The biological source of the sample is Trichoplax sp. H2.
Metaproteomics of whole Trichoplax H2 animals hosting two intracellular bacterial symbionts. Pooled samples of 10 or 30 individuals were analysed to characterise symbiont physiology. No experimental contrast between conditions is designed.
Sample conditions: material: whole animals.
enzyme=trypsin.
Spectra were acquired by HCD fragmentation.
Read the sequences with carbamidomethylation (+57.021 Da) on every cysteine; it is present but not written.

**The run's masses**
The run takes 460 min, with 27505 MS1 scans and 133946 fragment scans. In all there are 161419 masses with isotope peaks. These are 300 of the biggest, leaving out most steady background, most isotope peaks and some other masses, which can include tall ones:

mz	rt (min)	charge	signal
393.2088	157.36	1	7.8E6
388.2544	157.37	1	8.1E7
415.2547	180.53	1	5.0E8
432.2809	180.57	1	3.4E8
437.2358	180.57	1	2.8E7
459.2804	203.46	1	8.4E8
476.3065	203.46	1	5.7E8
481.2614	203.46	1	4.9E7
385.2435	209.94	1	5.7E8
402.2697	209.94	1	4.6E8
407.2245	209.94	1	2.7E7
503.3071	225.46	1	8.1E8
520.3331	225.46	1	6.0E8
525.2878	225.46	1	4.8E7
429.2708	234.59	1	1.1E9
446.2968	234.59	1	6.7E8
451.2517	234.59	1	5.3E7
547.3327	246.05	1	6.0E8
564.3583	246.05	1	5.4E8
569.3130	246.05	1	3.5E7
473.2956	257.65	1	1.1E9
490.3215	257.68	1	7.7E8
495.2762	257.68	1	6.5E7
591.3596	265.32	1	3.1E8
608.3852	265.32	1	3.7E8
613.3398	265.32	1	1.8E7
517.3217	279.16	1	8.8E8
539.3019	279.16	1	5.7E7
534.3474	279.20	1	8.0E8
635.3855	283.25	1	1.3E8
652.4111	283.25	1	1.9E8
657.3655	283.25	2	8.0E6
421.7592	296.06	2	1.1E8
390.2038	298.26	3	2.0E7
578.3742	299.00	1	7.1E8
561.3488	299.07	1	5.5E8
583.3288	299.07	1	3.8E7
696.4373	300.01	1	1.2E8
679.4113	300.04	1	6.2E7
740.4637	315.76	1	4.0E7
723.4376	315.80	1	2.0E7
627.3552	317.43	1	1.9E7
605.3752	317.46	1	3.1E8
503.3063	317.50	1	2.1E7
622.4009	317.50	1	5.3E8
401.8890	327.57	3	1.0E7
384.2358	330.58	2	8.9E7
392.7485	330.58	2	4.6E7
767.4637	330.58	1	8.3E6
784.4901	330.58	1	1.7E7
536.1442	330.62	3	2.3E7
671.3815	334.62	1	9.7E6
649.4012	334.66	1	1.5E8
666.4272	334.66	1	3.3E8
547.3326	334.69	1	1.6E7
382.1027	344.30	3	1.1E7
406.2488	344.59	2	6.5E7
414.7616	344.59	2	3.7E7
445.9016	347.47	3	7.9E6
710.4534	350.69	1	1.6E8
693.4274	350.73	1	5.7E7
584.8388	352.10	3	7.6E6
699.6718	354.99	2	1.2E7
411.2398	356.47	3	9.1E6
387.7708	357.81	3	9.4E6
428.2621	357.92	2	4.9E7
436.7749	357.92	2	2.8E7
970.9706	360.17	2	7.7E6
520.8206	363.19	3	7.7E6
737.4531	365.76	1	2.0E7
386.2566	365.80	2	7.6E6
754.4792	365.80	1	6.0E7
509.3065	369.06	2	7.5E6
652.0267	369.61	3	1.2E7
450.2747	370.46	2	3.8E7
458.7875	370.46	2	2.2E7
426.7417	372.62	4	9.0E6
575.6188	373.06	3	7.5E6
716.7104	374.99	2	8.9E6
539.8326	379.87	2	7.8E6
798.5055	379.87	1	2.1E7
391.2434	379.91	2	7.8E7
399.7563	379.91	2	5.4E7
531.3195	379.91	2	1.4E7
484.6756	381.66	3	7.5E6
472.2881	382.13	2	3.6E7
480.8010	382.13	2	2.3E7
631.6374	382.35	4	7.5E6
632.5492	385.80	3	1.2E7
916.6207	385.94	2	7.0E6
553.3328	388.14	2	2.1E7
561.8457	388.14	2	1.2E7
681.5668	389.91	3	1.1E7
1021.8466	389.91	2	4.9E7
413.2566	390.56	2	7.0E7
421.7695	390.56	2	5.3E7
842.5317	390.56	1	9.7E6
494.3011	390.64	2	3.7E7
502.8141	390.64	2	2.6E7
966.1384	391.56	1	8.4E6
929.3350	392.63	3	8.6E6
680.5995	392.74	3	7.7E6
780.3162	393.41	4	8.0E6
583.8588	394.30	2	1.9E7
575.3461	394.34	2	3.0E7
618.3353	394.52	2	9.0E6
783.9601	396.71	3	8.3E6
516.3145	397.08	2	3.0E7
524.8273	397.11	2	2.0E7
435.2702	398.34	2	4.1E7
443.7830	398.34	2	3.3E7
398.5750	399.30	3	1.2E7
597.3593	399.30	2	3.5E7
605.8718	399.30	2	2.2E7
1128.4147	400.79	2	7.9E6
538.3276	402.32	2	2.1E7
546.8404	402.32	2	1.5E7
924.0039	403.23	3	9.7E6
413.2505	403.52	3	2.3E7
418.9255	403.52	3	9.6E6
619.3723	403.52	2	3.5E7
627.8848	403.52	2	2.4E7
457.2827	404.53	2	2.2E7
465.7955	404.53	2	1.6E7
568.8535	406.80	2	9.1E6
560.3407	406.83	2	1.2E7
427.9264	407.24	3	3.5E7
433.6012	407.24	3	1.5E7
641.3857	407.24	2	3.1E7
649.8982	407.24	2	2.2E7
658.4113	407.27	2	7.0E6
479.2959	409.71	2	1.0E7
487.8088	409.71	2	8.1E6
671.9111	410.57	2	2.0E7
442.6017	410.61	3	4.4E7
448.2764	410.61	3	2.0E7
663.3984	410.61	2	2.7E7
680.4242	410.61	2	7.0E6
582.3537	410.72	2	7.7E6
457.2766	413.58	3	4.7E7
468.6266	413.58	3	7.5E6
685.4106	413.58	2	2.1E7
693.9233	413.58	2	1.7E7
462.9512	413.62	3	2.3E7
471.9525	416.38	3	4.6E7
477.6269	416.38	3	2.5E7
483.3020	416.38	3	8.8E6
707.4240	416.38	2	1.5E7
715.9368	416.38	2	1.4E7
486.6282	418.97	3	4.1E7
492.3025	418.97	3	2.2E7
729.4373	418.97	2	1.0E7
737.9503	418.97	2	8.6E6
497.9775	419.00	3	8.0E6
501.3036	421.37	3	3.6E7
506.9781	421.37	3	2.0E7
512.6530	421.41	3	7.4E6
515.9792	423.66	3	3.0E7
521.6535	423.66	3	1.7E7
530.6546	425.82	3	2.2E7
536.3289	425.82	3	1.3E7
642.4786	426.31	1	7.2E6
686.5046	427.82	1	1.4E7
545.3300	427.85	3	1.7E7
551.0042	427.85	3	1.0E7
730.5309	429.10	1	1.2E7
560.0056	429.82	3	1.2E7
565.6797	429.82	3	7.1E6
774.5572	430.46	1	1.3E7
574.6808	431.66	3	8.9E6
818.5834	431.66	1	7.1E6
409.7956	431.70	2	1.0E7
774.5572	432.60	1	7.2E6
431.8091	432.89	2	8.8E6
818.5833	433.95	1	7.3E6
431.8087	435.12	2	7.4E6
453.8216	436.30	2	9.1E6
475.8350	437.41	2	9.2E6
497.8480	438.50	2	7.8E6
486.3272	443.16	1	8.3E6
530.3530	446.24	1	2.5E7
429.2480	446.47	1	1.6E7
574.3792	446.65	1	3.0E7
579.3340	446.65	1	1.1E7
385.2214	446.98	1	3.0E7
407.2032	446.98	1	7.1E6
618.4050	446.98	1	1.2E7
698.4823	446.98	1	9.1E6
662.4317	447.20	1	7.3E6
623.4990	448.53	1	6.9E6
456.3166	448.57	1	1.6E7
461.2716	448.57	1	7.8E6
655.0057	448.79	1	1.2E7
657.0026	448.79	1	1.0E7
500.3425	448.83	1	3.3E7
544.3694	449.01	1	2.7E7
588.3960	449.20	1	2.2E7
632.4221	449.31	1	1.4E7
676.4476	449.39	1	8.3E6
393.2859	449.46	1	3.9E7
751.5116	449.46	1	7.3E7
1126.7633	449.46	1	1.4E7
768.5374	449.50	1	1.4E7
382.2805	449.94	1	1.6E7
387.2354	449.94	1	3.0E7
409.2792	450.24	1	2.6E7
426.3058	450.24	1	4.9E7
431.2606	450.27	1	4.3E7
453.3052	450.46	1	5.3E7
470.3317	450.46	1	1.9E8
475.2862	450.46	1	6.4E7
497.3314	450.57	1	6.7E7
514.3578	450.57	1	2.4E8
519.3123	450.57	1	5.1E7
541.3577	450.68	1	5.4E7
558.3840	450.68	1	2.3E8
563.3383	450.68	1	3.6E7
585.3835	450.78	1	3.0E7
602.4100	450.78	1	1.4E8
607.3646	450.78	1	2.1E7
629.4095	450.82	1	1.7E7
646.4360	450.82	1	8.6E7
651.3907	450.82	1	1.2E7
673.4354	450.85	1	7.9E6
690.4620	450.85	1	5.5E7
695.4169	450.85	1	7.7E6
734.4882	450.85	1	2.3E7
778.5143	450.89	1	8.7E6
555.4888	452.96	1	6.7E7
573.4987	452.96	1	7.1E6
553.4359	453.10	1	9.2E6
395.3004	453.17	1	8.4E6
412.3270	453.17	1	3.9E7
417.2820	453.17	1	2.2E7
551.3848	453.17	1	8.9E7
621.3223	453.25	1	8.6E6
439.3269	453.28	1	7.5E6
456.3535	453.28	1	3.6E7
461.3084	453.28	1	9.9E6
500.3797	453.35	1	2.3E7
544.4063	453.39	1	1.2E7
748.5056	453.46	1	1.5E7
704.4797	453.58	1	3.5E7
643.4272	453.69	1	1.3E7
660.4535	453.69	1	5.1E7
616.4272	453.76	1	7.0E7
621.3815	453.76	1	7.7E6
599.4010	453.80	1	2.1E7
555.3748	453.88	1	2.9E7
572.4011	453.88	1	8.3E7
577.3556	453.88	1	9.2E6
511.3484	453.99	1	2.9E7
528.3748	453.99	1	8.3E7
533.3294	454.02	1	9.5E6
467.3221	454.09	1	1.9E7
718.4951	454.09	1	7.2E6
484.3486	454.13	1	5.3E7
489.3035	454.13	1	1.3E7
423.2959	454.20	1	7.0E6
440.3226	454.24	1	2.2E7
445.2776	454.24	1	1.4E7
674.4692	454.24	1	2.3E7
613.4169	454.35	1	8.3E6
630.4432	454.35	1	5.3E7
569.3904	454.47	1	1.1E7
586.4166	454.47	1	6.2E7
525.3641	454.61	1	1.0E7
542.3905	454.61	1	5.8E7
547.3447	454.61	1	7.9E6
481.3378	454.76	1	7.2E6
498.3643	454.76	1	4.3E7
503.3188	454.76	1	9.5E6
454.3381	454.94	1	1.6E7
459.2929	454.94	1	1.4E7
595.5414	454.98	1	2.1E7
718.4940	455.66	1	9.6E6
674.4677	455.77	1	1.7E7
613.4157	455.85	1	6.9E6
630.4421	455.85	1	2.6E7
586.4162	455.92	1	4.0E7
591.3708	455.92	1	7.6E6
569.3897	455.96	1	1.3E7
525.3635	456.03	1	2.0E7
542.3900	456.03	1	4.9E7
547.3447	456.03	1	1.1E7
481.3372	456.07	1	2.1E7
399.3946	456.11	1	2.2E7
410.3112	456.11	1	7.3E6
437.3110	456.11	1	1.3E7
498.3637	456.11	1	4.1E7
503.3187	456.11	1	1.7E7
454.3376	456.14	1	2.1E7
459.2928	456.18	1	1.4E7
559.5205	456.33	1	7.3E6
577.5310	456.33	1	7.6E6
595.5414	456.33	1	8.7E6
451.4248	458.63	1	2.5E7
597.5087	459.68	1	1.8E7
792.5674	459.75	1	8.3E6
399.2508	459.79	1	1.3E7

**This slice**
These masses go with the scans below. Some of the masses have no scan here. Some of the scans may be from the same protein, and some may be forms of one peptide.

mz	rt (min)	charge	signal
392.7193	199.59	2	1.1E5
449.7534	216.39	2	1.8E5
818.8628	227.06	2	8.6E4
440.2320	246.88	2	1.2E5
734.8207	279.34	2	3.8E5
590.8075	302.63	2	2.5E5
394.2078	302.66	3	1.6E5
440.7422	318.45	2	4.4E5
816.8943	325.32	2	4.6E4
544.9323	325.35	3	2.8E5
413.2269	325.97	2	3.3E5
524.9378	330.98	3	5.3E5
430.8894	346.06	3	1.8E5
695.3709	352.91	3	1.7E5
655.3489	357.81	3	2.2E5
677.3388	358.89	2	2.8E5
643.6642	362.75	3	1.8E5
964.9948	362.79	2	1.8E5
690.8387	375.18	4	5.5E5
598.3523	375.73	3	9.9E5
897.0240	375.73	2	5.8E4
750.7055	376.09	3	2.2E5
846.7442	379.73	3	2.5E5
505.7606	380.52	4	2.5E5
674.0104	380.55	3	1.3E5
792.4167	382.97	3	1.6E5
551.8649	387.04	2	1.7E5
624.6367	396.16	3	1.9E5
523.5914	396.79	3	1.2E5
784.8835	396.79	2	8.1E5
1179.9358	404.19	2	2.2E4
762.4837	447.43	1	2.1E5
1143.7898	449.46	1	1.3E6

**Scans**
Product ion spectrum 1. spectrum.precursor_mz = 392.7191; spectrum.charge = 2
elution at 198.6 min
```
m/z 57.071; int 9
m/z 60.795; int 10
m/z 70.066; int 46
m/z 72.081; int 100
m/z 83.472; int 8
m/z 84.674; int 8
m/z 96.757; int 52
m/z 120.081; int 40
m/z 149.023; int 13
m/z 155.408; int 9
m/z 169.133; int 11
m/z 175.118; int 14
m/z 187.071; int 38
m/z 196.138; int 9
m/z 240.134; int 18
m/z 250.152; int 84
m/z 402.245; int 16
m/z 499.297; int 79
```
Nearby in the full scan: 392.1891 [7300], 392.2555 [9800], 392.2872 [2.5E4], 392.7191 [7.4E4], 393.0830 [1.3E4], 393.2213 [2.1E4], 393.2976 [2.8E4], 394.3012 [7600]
Assignments:
70.07: imm P
72.08: imm V
175.12: y1
187.07: b2
250.15: y4^2
402.25: y3
499.30: y4
Assignment: EGVPVQR, 0.98

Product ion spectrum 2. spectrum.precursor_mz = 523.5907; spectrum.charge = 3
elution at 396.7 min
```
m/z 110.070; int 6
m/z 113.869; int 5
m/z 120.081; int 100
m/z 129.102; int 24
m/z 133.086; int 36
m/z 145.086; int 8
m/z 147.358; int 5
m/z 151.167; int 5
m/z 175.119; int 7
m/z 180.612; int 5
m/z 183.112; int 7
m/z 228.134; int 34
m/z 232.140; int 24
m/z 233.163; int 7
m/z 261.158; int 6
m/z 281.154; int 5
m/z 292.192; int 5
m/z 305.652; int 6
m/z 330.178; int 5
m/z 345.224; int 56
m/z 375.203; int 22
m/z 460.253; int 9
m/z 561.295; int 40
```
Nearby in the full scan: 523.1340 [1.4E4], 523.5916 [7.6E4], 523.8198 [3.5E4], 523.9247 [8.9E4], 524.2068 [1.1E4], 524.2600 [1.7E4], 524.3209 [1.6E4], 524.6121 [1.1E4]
Assignments:
120.08: imm F
175.12: y1
228.13: b2
232.14: y2
233.16: internal FL-28
261.16: internal FL
281.15: y5^2
345.22: y3
375.20: b3
460.25: y4
561.30: y5
Assignment: LNFLEDFETDIGR, 0.99

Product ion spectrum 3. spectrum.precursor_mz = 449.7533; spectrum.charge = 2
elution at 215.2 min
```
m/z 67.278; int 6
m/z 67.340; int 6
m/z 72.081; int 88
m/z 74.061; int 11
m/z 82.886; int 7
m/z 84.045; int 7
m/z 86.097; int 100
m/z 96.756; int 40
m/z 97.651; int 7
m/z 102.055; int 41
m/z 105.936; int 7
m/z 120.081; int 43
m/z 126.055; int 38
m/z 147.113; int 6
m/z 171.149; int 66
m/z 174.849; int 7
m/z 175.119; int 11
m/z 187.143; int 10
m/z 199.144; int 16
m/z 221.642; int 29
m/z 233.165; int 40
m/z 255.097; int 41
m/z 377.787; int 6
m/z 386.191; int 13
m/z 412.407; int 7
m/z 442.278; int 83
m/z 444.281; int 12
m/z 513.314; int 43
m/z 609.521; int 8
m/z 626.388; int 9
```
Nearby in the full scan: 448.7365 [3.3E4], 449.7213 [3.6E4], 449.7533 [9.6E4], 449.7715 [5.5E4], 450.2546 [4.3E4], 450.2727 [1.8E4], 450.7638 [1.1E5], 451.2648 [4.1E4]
Assignments:
74.06: imm T
84.05: imm E-18
86.10: imm L/I
102.06: imm E
175.12: y1
221.64: y4^2
255.10: b2-18
386.19: b3
442.28: y4
513.31: y5
626.39: y6
Assignment: (+42.01)-TEIAPGIR, 0.99

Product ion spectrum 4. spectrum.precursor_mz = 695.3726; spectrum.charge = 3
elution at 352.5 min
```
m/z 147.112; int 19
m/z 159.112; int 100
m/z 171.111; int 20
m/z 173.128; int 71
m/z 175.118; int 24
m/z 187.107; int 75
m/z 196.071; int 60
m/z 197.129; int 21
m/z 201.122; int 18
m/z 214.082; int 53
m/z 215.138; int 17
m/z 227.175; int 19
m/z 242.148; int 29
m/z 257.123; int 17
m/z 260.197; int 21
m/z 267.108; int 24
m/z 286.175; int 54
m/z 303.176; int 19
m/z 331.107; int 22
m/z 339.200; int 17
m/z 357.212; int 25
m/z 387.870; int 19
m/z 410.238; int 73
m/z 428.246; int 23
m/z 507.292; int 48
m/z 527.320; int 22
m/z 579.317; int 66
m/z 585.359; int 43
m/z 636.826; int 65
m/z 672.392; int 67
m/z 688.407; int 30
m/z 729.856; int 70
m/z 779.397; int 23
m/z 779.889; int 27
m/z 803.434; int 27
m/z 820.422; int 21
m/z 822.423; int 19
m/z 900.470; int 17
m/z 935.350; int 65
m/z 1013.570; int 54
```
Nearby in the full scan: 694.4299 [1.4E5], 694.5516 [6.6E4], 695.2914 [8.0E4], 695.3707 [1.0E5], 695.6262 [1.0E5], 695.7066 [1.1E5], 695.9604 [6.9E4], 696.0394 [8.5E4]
Assignments:
159.11: a2
171.11: internal VA
175.12: y1
187.11: b2
242.15: internal VAA
286.18: b3
303.18: y2
339.20: b4-18
357.21: b4
410.24: b5-18
428.25: b5
507.29: y9^2
527.32: b6
579.32: y11^2
636.83: y12^2
688.41: y6
729.86: y14^2
779.40: y15^2
803.43: y7
820.42: y16-17^2
1013.57: y9
Assignment: SVVAAVVGEN(+0.98)GSPIDASVKQR, 0.98

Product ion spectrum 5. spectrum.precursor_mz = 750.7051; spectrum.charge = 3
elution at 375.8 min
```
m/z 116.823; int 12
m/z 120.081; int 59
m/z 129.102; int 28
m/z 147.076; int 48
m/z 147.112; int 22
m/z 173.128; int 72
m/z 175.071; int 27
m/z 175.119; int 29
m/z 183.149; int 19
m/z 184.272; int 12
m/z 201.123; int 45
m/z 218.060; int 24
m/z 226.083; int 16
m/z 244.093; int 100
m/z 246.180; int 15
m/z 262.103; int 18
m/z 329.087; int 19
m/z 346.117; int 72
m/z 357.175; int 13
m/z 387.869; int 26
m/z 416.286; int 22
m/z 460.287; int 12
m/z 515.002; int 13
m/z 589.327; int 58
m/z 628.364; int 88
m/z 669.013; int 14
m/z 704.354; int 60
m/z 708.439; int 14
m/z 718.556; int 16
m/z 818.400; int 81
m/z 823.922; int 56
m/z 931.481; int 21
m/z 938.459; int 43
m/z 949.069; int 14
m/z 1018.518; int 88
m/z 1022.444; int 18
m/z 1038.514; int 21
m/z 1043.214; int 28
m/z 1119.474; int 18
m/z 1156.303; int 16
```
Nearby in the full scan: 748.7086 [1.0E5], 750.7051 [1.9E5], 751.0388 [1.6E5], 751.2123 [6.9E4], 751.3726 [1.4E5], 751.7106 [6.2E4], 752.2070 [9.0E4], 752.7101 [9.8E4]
Assignments:
120.08: imm F
147.08: a2
173.13: internal SI-28
175.07: b2
175.12: y1
201.12: internal SI
244.09: b3-18
262.10: b3
357.18: b4-18
460.29: y4
589.33: y5
704.35: y6
818.40: y7
823.92: y14^2
931.48: y8
938.46: y16^2
1018.52: y9
1022.44: b9
Assignment: SSSINDFRDPISINDELTAR, 0.99

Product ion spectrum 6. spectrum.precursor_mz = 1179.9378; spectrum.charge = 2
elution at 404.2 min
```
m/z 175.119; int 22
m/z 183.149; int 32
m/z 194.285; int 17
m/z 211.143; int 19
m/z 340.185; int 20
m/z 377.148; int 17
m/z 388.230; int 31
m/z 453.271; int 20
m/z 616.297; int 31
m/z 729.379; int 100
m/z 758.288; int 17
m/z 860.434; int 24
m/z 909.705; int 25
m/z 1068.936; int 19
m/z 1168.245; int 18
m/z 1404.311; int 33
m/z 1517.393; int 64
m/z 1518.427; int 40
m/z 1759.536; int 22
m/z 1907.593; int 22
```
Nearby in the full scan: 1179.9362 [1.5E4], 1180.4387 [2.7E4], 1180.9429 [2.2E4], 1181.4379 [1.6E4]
Assignments: no ion series assigned
Assignment: not identified

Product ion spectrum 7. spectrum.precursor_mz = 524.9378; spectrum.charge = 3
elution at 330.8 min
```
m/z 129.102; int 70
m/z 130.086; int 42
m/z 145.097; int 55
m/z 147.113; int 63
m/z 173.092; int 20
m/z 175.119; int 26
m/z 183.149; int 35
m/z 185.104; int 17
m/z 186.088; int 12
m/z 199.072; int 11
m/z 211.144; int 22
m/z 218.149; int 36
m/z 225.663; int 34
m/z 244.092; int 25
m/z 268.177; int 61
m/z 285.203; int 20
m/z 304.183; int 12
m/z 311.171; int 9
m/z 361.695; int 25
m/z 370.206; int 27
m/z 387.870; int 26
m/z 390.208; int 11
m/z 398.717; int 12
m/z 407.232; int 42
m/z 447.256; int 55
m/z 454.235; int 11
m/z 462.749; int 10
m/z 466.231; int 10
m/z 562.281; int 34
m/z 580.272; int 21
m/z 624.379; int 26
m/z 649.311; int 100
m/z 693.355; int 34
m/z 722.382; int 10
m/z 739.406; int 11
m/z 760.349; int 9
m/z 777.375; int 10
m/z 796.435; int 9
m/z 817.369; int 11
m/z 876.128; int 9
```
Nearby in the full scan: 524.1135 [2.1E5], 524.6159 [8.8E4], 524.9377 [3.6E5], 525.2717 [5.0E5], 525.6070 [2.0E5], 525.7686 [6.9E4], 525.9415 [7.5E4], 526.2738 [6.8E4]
Assignments:
129.10: y1-18
130.09: y1-17
147.11: y1
183.15: internal PL-28
186.09: internal GQ
211.14: internal PL
218.15: y2
268.18: b2-17
285.20: b2
304.18: b5-17^2
361.70: b6-17^2
370.21: b6^2
390.21: b7-17^2
398.72: b7^2
447.26: y4
454.24: b8-17^2
462.75: b8^2
562.28: y5
624.38: b5
649.31: y6
722.38: b6-17
739.41: b6
760.35: y7-17
777.38: y7
796.44: b7
817.37: y8-17
Assignment: KRPLEDGQSDTQAK, 0.99

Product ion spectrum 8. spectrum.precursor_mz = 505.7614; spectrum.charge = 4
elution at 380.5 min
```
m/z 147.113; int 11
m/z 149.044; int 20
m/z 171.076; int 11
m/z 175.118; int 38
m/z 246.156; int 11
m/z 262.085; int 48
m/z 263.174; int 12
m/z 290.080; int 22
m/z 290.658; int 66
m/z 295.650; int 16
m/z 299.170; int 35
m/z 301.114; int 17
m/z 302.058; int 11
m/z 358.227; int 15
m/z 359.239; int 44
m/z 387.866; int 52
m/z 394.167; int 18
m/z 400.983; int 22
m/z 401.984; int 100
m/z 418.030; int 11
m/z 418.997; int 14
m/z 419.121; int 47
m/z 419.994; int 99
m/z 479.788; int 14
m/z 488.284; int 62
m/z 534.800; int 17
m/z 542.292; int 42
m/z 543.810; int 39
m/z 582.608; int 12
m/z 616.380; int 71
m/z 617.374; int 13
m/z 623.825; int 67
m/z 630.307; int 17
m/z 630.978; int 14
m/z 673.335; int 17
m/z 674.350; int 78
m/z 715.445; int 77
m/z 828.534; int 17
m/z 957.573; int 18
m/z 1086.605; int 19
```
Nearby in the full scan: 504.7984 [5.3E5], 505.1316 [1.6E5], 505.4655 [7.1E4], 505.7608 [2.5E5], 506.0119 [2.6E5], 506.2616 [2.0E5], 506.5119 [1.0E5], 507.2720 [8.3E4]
Assignments:
175.12: y1
246.16: y2
262.09: internal TC
290.08: internal CE
301.11: internal AND
358.23: y6^2
359.24: y3
419.12: internal CEE
488.28: y4
534.80: y9-18^2
542.29: b5
543.81: y9^2
616.38: y5
623.83: y10^2
673.34: b6
674.35: y11^2
715.45: y6
828.53: y7
957.57: y8
1086.61: y9
Assignment: IKANDMTCEEIVKEIAR, 0.99

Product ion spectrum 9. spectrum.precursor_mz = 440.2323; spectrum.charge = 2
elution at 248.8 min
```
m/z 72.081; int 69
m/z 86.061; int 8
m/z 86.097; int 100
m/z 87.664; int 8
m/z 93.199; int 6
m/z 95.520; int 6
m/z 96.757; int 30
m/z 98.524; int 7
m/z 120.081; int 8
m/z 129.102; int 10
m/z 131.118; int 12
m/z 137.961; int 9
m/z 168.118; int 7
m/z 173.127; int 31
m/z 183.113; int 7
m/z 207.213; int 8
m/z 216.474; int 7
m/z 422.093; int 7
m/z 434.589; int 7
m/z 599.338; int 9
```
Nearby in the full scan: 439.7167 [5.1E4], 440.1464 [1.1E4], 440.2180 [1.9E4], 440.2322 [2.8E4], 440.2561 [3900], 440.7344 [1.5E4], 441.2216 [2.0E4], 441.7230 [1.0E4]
Assignments: no ion series assigned
Assignment: no peptide assigned

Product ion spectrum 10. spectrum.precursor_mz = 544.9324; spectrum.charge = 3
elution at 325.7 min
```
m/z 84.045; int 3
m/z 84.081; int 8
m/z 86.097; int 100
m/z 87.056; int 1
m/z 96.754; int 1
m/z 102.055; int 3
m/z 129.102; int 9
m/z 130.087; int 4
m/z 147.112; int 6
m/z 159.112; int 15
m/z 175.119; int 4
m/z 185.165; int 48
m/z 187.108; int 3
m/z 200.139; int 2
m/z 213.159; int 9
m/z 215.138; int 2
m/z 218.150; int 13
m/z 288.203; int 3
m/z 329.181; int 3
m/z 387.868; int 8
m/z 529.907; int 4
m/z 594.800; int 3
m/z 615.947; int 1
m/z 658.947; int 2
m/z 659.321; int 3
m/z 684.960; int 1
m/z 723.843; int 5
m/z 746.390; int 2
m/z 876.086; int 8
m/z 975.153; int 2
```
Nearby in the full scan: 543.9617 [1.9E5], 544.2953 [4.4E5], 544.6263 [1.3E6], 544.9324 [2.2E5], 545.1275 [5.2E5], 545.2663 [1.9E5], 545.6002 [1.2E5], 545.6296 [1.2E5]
Assignments:
84.05: imm E-18
86.10: imm L/I
87.06: imm N
102.06: imm E
159.11: a2
175.12: y1
187.11: b2
288.20: y2
594.80: y10^2
659.32: y11^2
723.84: y12^2
Assignment: SVEESGENRIDEIR, 0.90

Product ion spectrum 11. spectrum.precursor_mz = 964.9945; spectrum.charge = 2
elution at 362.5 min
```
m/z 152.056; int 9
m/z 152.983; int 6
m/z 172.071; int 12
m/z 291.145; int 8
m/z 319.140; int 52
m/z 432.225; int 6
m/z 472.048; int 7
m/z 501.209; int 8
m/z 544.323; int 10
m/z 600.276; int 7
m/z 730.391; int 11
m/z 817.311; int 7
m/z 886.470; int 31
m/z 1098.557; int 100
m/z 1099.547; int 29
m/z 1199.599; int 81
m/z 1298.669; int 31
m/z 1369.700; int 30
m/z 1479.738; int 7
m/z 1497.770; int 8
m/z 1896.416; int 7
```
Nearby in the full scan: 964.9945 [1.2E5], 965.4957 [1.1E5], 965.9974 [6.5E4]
Assignments:
172.07: b2
291.15: a3
319.14: b3
432.23: b4
544.32: y5
730.39: b7
886.47: y9
1098.56: y11
1199.60: b12
1298.67: y13
1369.70: y14
1479.74: y15-18
1497.77: y15
Assignment: GNFIQAVTPDGVADQAGLR, 0.99

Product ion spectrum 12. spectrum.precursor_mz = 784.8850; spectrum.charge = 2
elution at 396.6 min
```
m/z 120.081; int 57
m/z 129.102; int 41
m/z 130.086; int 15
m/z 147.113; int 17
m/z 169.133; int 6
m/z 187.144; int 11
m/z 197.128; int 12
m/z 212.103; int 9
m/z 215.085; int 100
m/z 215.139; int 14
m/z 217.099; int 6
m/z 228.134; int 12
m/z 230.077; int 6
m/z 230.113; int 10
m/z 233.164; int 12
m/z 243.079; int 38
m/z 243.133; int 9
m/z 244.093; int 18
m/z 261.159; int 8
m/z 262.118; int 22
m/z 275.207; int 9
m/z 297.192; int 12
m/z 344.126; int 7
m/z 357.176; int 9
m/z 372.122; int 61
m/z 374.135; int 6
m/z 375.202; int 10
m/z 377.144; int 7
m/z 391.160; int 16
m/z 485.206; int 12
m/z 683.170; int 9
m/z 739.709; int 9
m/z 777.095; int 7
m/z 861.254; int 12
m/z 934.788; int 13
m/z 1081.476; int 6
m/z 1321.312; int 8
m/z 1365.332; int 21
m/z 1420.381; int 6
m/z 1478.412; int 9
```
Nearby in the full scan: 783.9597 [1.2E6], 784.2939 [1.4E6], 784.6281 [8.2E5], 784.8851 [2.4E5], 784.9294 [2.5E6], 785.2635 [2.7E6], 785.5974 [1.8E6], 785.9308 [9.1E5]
Assignments:
120.08: imm F
228.13: b2
375.20: b3
1081.48: y9
Assignment: LNFLEDFETDIGR, 0.90

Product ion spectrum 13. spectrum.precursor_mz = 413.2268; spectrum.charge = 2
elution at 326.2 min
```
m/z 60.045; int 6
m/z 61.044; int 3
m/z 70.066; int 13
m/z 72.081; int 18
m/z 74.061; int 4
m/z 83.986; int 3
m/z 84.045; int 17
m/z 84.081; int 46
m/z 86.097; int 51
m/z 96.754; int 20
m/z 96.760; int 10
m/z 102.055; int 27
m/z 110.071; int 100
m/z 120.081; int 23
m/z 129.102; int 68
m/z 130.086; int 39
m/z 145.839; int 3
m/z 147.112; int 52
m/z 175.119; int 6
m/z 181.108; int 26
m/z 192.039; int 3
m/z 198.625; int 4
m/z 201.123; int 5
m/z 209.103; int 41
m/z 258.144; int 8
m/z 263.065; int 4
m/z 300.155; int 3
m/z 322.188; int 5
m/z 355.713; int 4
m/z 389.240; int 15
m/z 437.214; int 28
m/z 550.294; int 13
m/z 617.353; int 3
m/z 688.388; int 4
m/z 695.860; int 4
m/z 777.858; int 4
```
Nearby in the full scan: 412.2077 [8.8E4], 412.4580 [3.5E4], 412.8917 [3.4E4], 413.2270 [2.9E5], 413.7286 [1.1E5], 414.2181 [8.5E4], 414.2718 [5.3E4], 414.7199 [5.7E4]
Assignments:
84.05: imm E-18
84.08: imm K-17
86.10: imm L/I
102.06: imm E
110.07: imm H
129.10: y1-18
130.09: y1-17
147.11: y1
181.11: a2
209.10: b2
258.14: y2-18
300.16: internal ALD
322.19: b3
389.24: y3
437.21: b4
550.29: b5
617.35: y5
688.39: y6
Assignment: HALDLEK, 0.99

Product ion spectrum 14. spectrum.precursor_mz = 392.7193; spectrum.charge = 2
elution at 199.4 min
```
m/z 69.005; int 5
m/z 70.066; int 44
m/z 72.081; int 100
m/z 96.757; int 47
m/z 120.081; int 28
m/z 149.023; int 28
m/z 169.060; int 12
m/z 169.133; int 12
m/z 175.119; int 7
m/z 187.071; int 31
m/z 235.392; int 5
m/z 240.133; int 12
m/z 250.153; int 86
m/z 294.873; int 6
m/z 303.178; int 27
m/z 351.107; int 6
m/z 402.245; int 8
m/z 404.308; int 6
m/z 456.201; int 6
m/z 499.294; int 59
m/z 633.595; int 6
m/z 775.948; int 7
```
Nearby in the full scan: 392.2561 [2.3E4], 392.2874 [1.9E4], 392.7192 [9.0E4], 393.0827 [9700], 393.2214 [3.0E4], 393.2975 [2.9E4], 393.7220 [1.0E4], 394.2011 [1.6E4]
The same precursor as scan 1. Shared peaks include that scan's b2, y1, y3, y4 and y4^2.
Assignments:
70.07: imm P
72.08: imm V
169.06: b2-18
175.12: y1
187.07: b2
250.15: y4^2
303.18: y2
402.25: y3
499.29: y4
Assignment: EGVPVQR, 0.99

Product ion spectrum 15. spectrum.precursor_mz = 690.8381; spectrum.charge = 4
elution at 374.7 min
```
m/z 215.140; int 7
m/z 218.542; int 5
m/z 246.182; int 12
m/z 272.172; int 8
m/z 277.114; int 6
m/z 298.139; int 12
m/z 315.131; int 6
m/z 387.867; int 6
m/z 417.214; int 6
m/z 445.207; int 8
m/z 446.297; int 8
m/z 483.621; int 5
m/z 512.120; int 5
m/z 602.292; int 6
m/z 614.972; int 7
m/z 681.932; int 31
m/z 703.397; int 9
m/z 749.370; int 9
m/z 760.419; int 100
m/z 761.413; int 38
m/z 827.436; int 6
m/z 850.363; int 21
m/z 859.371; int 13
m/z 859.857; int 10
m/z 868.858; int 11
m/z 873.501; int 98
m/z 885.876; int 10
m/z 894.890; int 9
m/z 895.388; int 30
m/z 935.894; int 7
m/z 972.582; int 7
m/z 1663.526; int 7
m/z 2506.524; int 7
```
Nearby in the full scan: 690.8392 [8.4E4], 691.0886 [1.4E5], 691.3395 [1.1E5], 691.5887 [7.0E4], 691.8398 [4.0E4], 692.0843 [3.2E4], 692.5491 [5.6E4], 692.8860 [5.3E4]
Assignments:
215.14: y4-17^2
246.18: y2
298.14: b3-18
315.13: internal GQE
445.21: b4-18
446.30: y4
703.40: y6
760.42: y7
850.36: b16-18^2
859.37: b16^2
873.50: y8
885.88: b17-18^2
894.89: b17^2
972.58: y9
Assignment: ESVFLHADDKDGSSDNAVIGQESIVK, 0.90

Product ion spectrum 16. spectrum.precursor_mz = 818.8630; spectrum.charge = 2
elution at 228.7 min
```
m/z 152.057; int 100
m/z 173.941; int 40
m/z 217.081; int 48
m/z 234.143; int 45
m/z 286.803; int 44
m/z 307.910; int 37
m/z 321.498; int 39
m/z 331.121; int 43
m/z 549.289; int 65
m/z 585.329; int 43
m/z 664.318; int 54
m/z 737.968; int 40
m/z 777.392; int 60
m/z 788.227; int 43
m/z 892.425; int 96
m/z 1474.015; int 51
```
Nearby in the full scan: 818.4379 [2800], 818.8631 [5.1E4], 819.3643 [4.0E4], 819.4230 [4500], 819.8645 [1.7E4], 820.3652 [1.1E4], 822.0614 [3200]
Assignments:
234.14: y2
549.29: y5
664.32: y6
777.39: y7
892.43: y8
Assignment: (+42.01)-ASENDSVDIDSLDSK, 0.90

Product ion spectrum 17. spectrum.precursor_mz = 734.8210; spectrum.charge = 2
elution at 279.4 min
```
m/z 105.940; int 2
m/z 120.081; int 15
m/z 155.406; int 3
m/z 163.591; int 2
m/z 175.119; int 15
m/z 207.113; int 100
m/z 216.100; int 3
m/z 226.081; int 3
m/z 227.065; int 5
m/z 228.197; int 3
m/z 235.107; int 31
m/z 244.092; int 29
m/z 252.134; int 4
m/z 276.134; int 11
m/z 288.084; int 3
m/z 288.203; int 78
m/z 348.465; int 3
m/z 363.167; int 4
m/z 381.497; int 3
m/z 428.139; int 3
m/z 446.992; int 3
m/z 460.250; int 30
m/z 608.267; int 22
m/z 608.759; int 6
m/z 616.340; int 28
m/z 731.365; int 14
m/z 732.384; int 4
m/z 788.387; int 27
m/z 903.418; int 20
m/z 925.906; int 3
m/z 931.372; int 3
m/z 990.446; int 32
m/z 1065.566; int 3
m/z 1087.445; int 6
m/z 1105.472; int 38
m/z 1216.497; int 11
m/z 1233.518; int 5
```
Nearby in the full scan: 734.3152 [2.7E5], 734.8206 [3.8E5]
Assignments: no ion series assigned
Assignment: unknown

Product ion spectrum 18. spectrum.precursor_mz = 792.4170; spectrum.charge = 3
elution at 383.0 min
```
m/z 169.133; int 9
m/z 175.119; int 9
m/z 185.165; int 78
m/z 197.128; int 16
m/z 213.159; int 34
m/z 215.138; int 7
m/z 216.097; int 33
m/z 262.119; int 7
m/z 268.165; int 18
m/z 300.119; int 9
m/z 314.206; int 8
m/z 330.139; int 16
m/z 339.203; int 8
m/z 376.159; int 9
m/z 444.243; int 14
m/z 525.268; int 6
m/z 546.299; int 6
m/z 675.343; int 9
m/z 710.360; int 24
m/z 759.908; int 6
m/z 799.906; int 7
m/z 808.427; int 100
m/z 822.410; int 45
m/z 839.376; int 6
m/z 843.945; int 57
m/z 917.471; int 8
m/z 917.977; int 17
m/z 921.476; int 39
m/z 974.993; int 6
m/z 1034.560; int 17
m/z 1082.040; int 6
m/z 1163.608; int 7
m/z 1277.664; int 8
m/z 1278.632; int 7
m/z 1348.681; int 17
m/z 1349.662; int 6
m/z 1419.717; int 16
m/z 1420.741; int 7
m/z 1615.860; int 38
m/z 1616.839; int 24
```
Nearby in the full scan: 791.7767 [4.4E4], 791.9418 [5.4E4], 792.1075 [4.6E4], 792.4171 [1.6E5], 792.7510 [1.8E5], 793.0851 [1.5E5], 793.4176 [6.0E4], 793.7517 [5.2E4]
Assignments:
169.13: internal PV-28
175.12: y1
185.17: a2
197.13: internal PV
213.16: b2
215.14: internal IT
216.10: internal TN
262.12: internal NF
268.17: internal APV
314.21: b3
330.14: internal TNN
339.20: internal APVA
376.16: internal NNF
525.27: b5-17
546.30: y4
675.34: y5
710.36: y12^2
759.91: y13^2
799.91: y14-17^2
808.43: y14^2
822.41: y6
843.95: y15^2
917.47: y16^2
917.98: y16^2 isotope
921.48: y7
1034.56: y8
1082.04: y19^2
1163.61: y9
1277.66: y10
1348.68: y11
1419.72: y12
1615.86: y14
Assignment: VITNNFAPVAANELVFENKER, 0.99

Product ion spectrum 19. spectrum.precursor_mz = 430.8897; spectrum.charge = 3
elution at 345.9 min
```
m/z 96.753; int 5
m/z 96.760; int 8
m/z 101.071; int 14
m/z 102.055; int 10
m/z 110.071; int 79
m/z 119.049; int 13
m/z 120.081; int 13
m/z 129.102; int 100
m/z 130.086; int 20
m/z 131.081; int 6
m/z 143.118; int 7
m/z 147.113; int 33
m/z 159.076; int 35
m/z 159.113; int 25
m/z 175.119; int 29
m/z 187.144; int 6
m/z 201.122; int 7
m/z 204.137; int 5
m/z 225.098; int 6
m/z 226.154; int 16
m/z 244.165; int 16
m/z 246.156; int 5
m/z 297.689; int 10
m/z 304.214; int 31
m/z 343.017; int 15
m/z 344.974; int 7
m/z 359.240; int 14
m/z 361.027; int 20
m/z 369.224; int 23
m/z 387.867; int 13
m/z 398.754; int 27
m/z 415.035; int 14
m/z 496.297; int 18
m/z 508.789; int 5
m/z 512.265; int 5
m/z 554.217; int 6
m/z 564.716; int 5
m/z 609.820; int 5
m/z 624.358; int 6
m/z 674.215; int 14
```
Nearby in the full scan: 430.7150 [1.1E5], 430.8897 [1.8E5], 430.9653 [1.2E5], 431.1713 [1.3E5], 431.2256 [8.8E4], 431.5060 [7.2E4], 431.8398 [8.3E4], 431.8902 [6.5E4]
Assignments:
101.07: imm Q
102.06: imm E
110.07: imm H
175.12: y1
225.10: b2
246.16: y2
359.24: y3
369.22: y6^2
496.30: y4
554.22: b5
624.36: y5
Assignment: HSAEEIQHIAR, 0.99

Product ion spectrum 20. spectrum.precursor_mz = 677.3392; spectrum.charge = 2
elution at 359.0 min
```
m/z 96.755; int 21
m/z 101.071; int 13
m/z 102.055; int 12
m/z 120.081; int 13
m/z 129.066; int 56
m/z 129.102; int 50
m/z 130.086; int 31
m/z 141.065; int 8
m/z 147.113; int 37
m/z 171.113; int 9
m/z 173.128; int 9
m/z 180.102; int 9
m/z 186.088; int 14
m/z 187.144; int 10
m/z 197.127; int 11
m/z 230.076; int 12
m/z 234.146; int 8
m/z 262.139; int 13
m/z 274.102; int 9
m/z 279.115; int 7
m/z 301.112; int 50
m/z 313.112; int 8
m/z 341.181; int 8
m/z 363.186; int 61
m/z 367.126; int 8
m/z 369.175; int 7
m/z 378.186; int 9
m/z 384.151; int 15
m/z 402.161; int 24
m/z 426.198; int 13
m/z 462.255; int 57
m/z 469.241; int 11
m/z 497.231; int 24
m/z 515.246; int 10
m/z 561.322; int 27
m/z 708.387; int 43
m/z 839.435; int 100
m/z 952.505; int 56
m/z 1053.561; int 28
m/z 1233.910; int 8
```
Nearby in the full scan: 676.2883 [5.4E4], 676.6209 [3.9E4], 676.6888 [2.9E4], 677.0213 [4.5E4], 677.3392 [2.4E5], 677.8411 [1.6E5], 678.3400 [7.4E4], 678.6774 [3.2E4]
Assignments:
101.07: a2
120.08: imm F
129.07: b2
129.10: y1-18
130.09: y1-17
147.11: y1
186.09: b3
230.08: internal GGD
262.14: y2
274.10: internal GDT
279.12: internal MF
301.11: b4
363.19: y3
378.19: internal MFV
384.15: b5-18
402.16: b5
462.26: y4
497.23: b6-18
515.25: b6
561.32: y5
708.39: y6
839.44: y7
952.51: y8
1053.56: y9
Assignment: AGGDTIMFVVTDK, 0.99

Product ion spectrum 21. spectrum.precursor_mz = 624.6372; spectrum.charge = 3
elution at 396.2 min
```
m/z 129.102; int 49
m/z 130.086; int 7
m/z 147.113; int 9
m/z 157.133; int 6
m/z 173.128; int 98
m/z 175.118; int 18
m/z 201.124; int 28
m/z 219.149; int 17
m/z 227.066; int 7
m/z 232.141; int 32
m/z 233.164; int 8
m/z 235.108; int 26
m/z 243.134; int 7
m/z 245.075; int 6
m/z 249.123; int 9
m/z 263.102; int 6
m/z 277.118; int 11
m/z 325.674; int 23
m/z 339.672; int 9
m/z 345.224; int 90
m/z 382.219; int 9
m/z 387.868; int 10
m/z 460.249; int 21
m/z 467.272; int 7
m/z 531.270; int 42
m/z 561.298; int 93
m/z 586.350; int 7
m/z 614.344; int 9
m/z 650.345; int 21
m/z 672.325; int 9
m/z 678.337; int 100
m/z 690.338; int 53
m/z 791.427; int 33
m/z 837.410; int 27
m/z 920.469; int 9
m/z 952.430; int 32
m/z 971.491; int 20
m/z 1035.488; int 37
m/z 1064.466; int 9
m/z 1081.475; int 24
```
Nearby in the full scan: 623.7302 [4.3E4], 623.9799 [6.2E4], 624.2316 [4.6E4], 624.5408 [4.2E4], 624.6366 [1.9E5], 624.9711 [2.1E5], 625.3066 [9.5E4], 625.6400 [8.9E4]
Compared with scan 12, the neutral mass is about 303.13 Da heavier. The peaks in common include that scan's y9. Shifted by that mass: that scan's b2 to 531.27 (b4 here), b3 to 678.34 (b5 here).
Assignments:
175.12: y1
227.07: internal ED-18
232.14: y2
235.11: internal DF-28
243.13: internal LE
245.08: internal ED
249.12: internal FE-28
263.10: internal DF
277.12: internal FE
339.67: b5^2
345.22: y3
460.25: y4
467.27: b4-64
531.27: b4
561.30: y5
614.34: b5-64
650.35: a5
672.33: y6-18
678.34: b5
690.34: y6
791.43: b6
837.41: y7
920.47: b7
952.43: y8
971.49: b8-64
1035.49: b8
1081.48: y9
Assignment: M(+15.99)RLNFLEDFETDIGR, 0.99

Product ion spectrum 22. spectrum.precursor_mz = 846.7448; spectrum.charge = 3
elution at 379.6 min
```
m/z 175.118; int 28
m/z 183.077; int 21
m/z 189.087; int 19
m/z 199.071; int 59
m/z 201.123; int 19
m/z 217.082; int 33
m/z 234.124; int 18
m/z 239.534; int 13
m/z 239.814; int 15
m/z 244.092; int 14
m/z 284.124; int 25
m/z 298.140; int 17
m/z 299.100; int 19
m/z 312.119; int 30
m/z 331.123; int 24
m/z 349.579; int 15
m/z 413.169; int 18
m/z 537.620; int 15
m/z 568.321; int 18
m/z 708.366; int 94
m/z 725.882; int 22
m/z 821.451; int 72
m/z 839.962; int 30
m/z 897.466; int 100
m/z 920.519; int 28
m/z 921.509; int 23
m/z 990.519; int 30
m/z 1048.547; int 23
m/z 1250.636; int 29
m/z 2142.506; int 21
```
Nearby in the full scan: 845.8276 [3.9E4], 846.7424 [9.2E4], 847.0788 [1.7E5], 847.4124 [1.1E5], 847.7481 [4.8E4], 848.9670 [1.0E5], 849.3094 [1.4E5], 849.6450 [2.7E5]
Assignments:
175.12: y1
183.08: b2-18
189.09: internal SE-28
199.07: internal SE-18
201.12: internal SL
217.08: internal SE
244.09: internal EN
312.12: b3-18
331.12: internal SEN
568.32: y10^2
708.37: y6
821.45: y7
839.96: y15^2
897.47: y16^2
920.52: y8
990.52: y18^2
Assignment: (+42.01)-ASENDSVDIDSLDSKVIGTEFVR, 0.90

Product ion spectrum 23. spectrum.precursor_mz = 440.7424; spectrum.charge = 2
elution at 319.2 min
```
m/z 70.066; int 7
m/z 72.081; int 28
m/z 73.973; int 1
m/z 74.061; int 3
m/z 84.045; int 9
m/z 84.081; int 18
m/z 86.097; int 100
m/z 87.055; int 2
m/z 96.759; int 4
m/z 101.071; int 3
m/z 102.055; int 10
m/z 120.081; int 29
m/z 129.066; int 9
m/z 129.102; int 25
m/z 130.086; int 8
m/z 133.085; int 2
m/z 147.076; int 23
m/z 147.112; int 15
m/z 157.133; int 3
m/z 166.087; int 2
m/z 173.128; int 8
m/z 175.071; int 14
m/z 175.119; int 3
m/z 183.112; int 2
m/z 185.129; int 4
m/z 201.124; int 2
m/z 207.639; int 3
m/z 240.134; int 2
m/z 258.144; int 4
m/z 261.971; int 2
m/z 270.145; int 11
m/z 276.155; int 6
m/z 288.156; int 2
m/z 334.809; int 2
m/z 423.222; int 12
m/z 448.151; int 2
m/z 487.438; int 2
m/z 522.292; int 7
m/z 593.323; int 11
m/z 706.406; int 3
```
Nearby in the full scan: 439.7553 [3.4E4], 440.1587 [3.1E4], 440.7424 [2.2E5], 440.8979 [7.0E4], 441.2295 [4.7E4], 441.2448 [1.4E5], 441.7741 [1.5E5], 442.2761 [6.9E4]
Assignments:
72.08: imm V
84.05: imm E-18
84.08: imm K-17
86.10: imm L/I
102.06: imm E
120.08: imm F
129.10: y1-18
130.09: y1-17
147.08: a2
147.11: y1
157.13: internal LA-28
173.13: internal SL-28
175.07: b2
183.11: internal SL-18
185.13: internal LA
201.12: internal SL
258.14: y2-18
270.15: b3-18
276.16: y2
288.16: b3
423.22: y3
522.29: y4
593.32: y5
706.41: y6
Assignment: SSLAVFEK, 0.99

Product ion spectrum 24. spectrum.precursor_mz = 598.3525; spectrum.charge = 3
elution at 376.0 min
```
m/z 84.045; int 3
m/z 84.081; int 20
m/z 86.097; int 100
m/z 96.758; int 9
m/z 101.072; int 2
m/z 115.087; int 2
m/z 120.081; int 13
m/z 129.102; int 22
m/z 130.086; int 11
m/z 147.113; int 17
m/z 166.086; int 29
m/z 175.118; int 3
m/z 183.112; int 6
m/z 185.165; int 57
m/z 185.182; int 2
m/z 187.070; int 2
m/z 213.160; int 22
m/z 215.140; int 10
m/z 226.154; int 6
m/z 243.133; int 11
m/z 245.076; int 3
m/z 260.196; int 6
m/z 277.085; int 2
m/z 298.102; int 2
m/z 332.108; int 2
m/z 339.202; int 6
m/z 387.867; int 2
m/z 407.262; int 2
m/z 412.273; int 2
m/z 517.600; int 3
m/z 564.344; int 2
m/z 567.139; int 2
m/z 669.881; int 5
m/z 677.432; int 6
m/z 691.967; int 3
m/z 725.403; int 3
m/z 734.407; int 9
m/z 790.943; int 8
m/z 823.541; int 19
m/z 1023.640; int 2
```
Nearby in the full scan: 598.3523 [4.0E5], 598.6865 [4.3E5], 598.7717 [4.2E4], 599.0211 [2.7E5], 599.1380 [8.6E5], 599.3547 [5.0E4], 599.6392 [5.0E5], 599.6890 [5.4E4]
Assignments:
84.05: imm E-18
84.08: imm K-17
86.10: imm L/I
101.07: imm Q
129.10: y1-18
130.09: y1-17
147.11: y1
185.17: a2
187.07: internal AD
213.16: b2
215.14: internal IE-28
226.15: internal PK
243.13: internal IE
245.08: internal DE
260.20: y2
332.11: internal DES
339.20: internal PIQ
412.27: y7^2
669.88: y12^2
677.43: internal PKPIQI
725.40: y13-18^2
734.41: y13^2
790.94: y14^2
823.54: y7
1023.64: y9
Assignment: IVIEADESLPKPIQIK, 0.90

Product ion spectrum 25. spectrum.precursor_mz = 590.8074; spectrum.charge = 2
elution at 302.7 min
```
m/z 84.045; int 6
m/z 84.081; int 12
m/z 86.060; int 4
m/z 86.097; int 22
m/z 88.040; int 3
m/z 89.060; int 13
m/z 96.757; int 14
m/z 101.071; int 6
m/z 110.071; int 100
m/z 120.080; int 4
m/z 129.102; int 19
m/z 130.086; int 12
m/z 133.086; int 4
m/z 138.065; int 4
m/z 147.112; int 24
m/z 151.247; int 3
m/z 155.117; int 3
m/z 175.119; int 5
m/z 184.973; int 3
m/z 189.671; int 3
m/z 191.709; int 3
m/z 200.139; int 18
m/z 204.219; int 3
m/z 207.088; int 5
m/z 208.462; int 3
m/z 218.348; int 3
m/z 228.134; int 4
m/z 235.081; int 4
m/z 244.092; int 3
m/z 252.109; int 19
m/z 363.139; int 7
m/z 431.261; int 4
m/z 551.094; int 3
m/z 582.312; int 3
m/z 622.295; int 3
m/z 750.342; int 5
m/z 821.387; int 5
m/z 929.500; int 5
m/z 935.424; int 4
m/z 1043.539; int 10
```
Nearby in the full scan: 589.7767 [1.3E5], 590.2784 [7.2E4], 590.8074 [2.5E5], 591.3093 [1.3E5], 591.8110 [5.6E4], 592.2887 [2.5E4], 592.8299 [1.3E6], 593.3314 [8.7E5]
Assignments:
84.05: imm E-18
84.08: imm K-17
86.10: imm L/I
101.07: imm Q
110.07: imm H
129.10: y1-18
130.09: y1-17
147.11: y1
235.08: b2-17
244.09: internal NE
252.11: b2
363.14: b3-18
431.26: y4
622.30: b5
750.34: b6
821.39: b7
929.50: y8
935.42: b8
1043.54: y9
Assignment: HNELQQANVK, 0.99

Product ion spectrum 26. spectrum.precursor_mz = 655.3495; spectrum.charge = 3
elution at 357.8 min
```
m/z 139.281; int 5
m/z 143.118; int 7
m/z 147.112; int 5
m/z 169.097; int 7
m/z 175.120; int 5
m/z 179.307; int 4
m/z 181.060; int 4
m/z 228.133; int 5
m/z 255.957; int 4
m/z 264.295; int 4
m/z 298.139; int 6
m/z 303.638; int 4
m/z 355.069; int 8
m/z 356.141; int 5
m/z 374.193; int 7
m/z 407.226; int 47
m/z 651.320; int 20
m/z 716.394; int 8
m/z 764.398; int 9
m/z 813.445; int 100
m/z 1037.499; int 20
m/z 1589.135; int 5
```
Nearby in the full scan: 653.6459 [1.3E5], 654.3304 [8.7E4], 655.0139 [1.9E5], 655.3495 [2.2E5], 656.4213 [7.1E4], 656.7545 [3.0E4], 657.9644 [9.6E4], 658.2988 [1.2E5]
Assignments:
147.11: y1
169.10: internal PA
228.13: internal NI
298.14: internal PAE
374.19: b7-17^2
407.23: y8^2
651.32: b6
716.39: y7
764.40: b7
813.45: y8
1037.50: b10
Assignment: GHTIQNIESGLPAEQAGLK as its M+1 isotope, 0.90

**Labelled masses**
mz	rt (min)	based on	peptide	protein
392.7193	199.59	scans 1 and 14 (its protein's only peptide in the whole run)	EGVPVQR	Glutathione peroxidase (B3S3Q7) (rests on one peptide)
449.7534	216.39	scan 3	(+42.01)-TEIAPGIR	PDZ domain-containing protein (B3RLQ2)
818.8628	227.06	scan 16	(+42.01)-ASENDSVDIDSLDSK	Uncharacterized protein (B3S4P9)
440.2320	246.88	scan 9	unassigned	-
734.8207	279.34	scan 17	unassigned	-
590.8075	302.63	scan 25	HNELQQANVK	Beta'-coat protein (B3RZB7)
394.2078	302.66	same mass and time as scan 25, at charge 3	HNELQQANVK	Beta'-coat protein (B3RZB7)
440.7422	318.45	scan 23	SSLAVFEK	Suppressor of forked domain-containing protein (B3S6E7)
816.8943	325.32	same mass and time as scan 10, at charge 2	SVEESGENRIDEIR	Suppressor of forked domain-containing protein (B3S6E7)
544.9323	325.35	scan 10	SVEESGENRIDEIR	Suppressor of forked domain-containing protein (B3S6E7)
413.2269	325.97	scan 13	HALDLEK	Ferritin (B3RZS9)
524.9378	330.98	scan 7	KRPLEDGQSDTQAK	Suppressor of forked domain-containing protein (B3S6E7)
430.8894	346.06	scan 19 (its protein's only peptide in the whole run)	HSAEEIQHIAR	GST C-terminal domain-containing protein (B3S4C6) (rests on one peptide)
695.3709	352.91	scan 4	SVVAAVVGEN(+0.98)GSPIDASVKQR	GyrI-like small molecule binding domain-containing protein (B3RPD1)
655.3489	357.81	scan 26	GHTIQNIESGLPAEQAGLK as its M+1 isotope	PDZ domain-containing protein (B3RLQ2)
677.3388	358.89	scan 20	AGGDTIMFVVTDK	PDZ domain-containing protein (B3RLQ2)
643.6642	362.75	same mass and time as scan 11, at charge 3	GNFIQAVTPDGVADQAGLR	PDZ domain-containing protein (B3RLQ2)
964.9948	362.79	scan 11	GNFIQAVTPDGVADQAGLR	PDZ domain-containing protein (B3RLQ2)
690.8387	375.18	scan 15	ESVFLHADDKDGSSDNAVIGQESIVK	Uncharacterized protein (B3S4P9)
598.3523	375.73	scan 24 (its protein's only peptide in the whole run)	IVIEADESLPKPIQIK	Asparagine--tRNA ligase, cytoplasmic (B3S7Y6) (rests on one peptide)
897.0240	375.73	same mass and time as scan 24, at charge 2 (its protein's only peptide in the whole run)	IVIEADESLPKPIQIK	Asparagine--tRNA ligase, cytoplasmic (B3S7Y6) (rests on one peptide)
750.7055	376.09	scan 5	SSSINDFRDPISINDELTAR	Uncharacterized protein (B3SCB6)
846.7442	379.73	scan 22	(+42.01)-ASENDSVDIDSLDSKVIGTEFVR	Uncharacterized protein (B3S4P9)
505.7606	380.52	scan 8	IKANDMTCEEIVKEIAR	Proteasome subunit alpha type (B3SAI5)
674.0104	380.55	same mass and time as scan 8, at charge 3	IKANDMTCEEIVKEIAR	Proteasome subunit alpha type (B3SAI5)
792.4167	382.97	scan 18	VITNNFAPVAANELVFENKER	PDZ domain-containing protein (B3RLQ2)
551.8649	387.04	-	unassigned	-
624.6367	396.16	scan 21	M(+15.99)RLNFLEDFETDIGR	Suppressor of forked domain-containing protein (B3S6E7)
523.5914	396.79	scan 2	LNFLEDFETDIGR	Suppressor of forked domain-containing protein (B3S6E7)
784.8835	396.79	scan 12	LNFLEDFETDIGR	Suppressor of forked domain-containing protein (B3S6E7)
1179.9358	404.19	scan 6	unassigned	-
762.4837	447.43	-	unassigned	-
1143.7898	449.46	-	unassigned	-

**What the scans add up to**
- Scans 2, 7, 10, 12, 21 and 23: 5 peptides of Suppressor of forked domain-containing protein (TRIADDRAFT_59779, B3S6E7, Trichoplax adhaerens). These scans cover residues 130-143, 336-343, 485-499 and 523-536 of its 599 residues.
- Scans 3, 11, 18, 20 and 26: 5 peptides of PDZ domain-containing protein (TRIADDRAFT_52081, B3RLQ2, Trichoplax adhaerens). These scans cover residues 2-9, 254-272, 420-438, 465-477 and 485-505 of its 531 residues.
- Scans 15, 16 and 22: 3 peptides of Uncharacterized protein (TRIADDRAFT_64182, B3S4P9, Trichoplax adhaerens). These scans cover residues 2-24 and 44-69 of its 432 residues.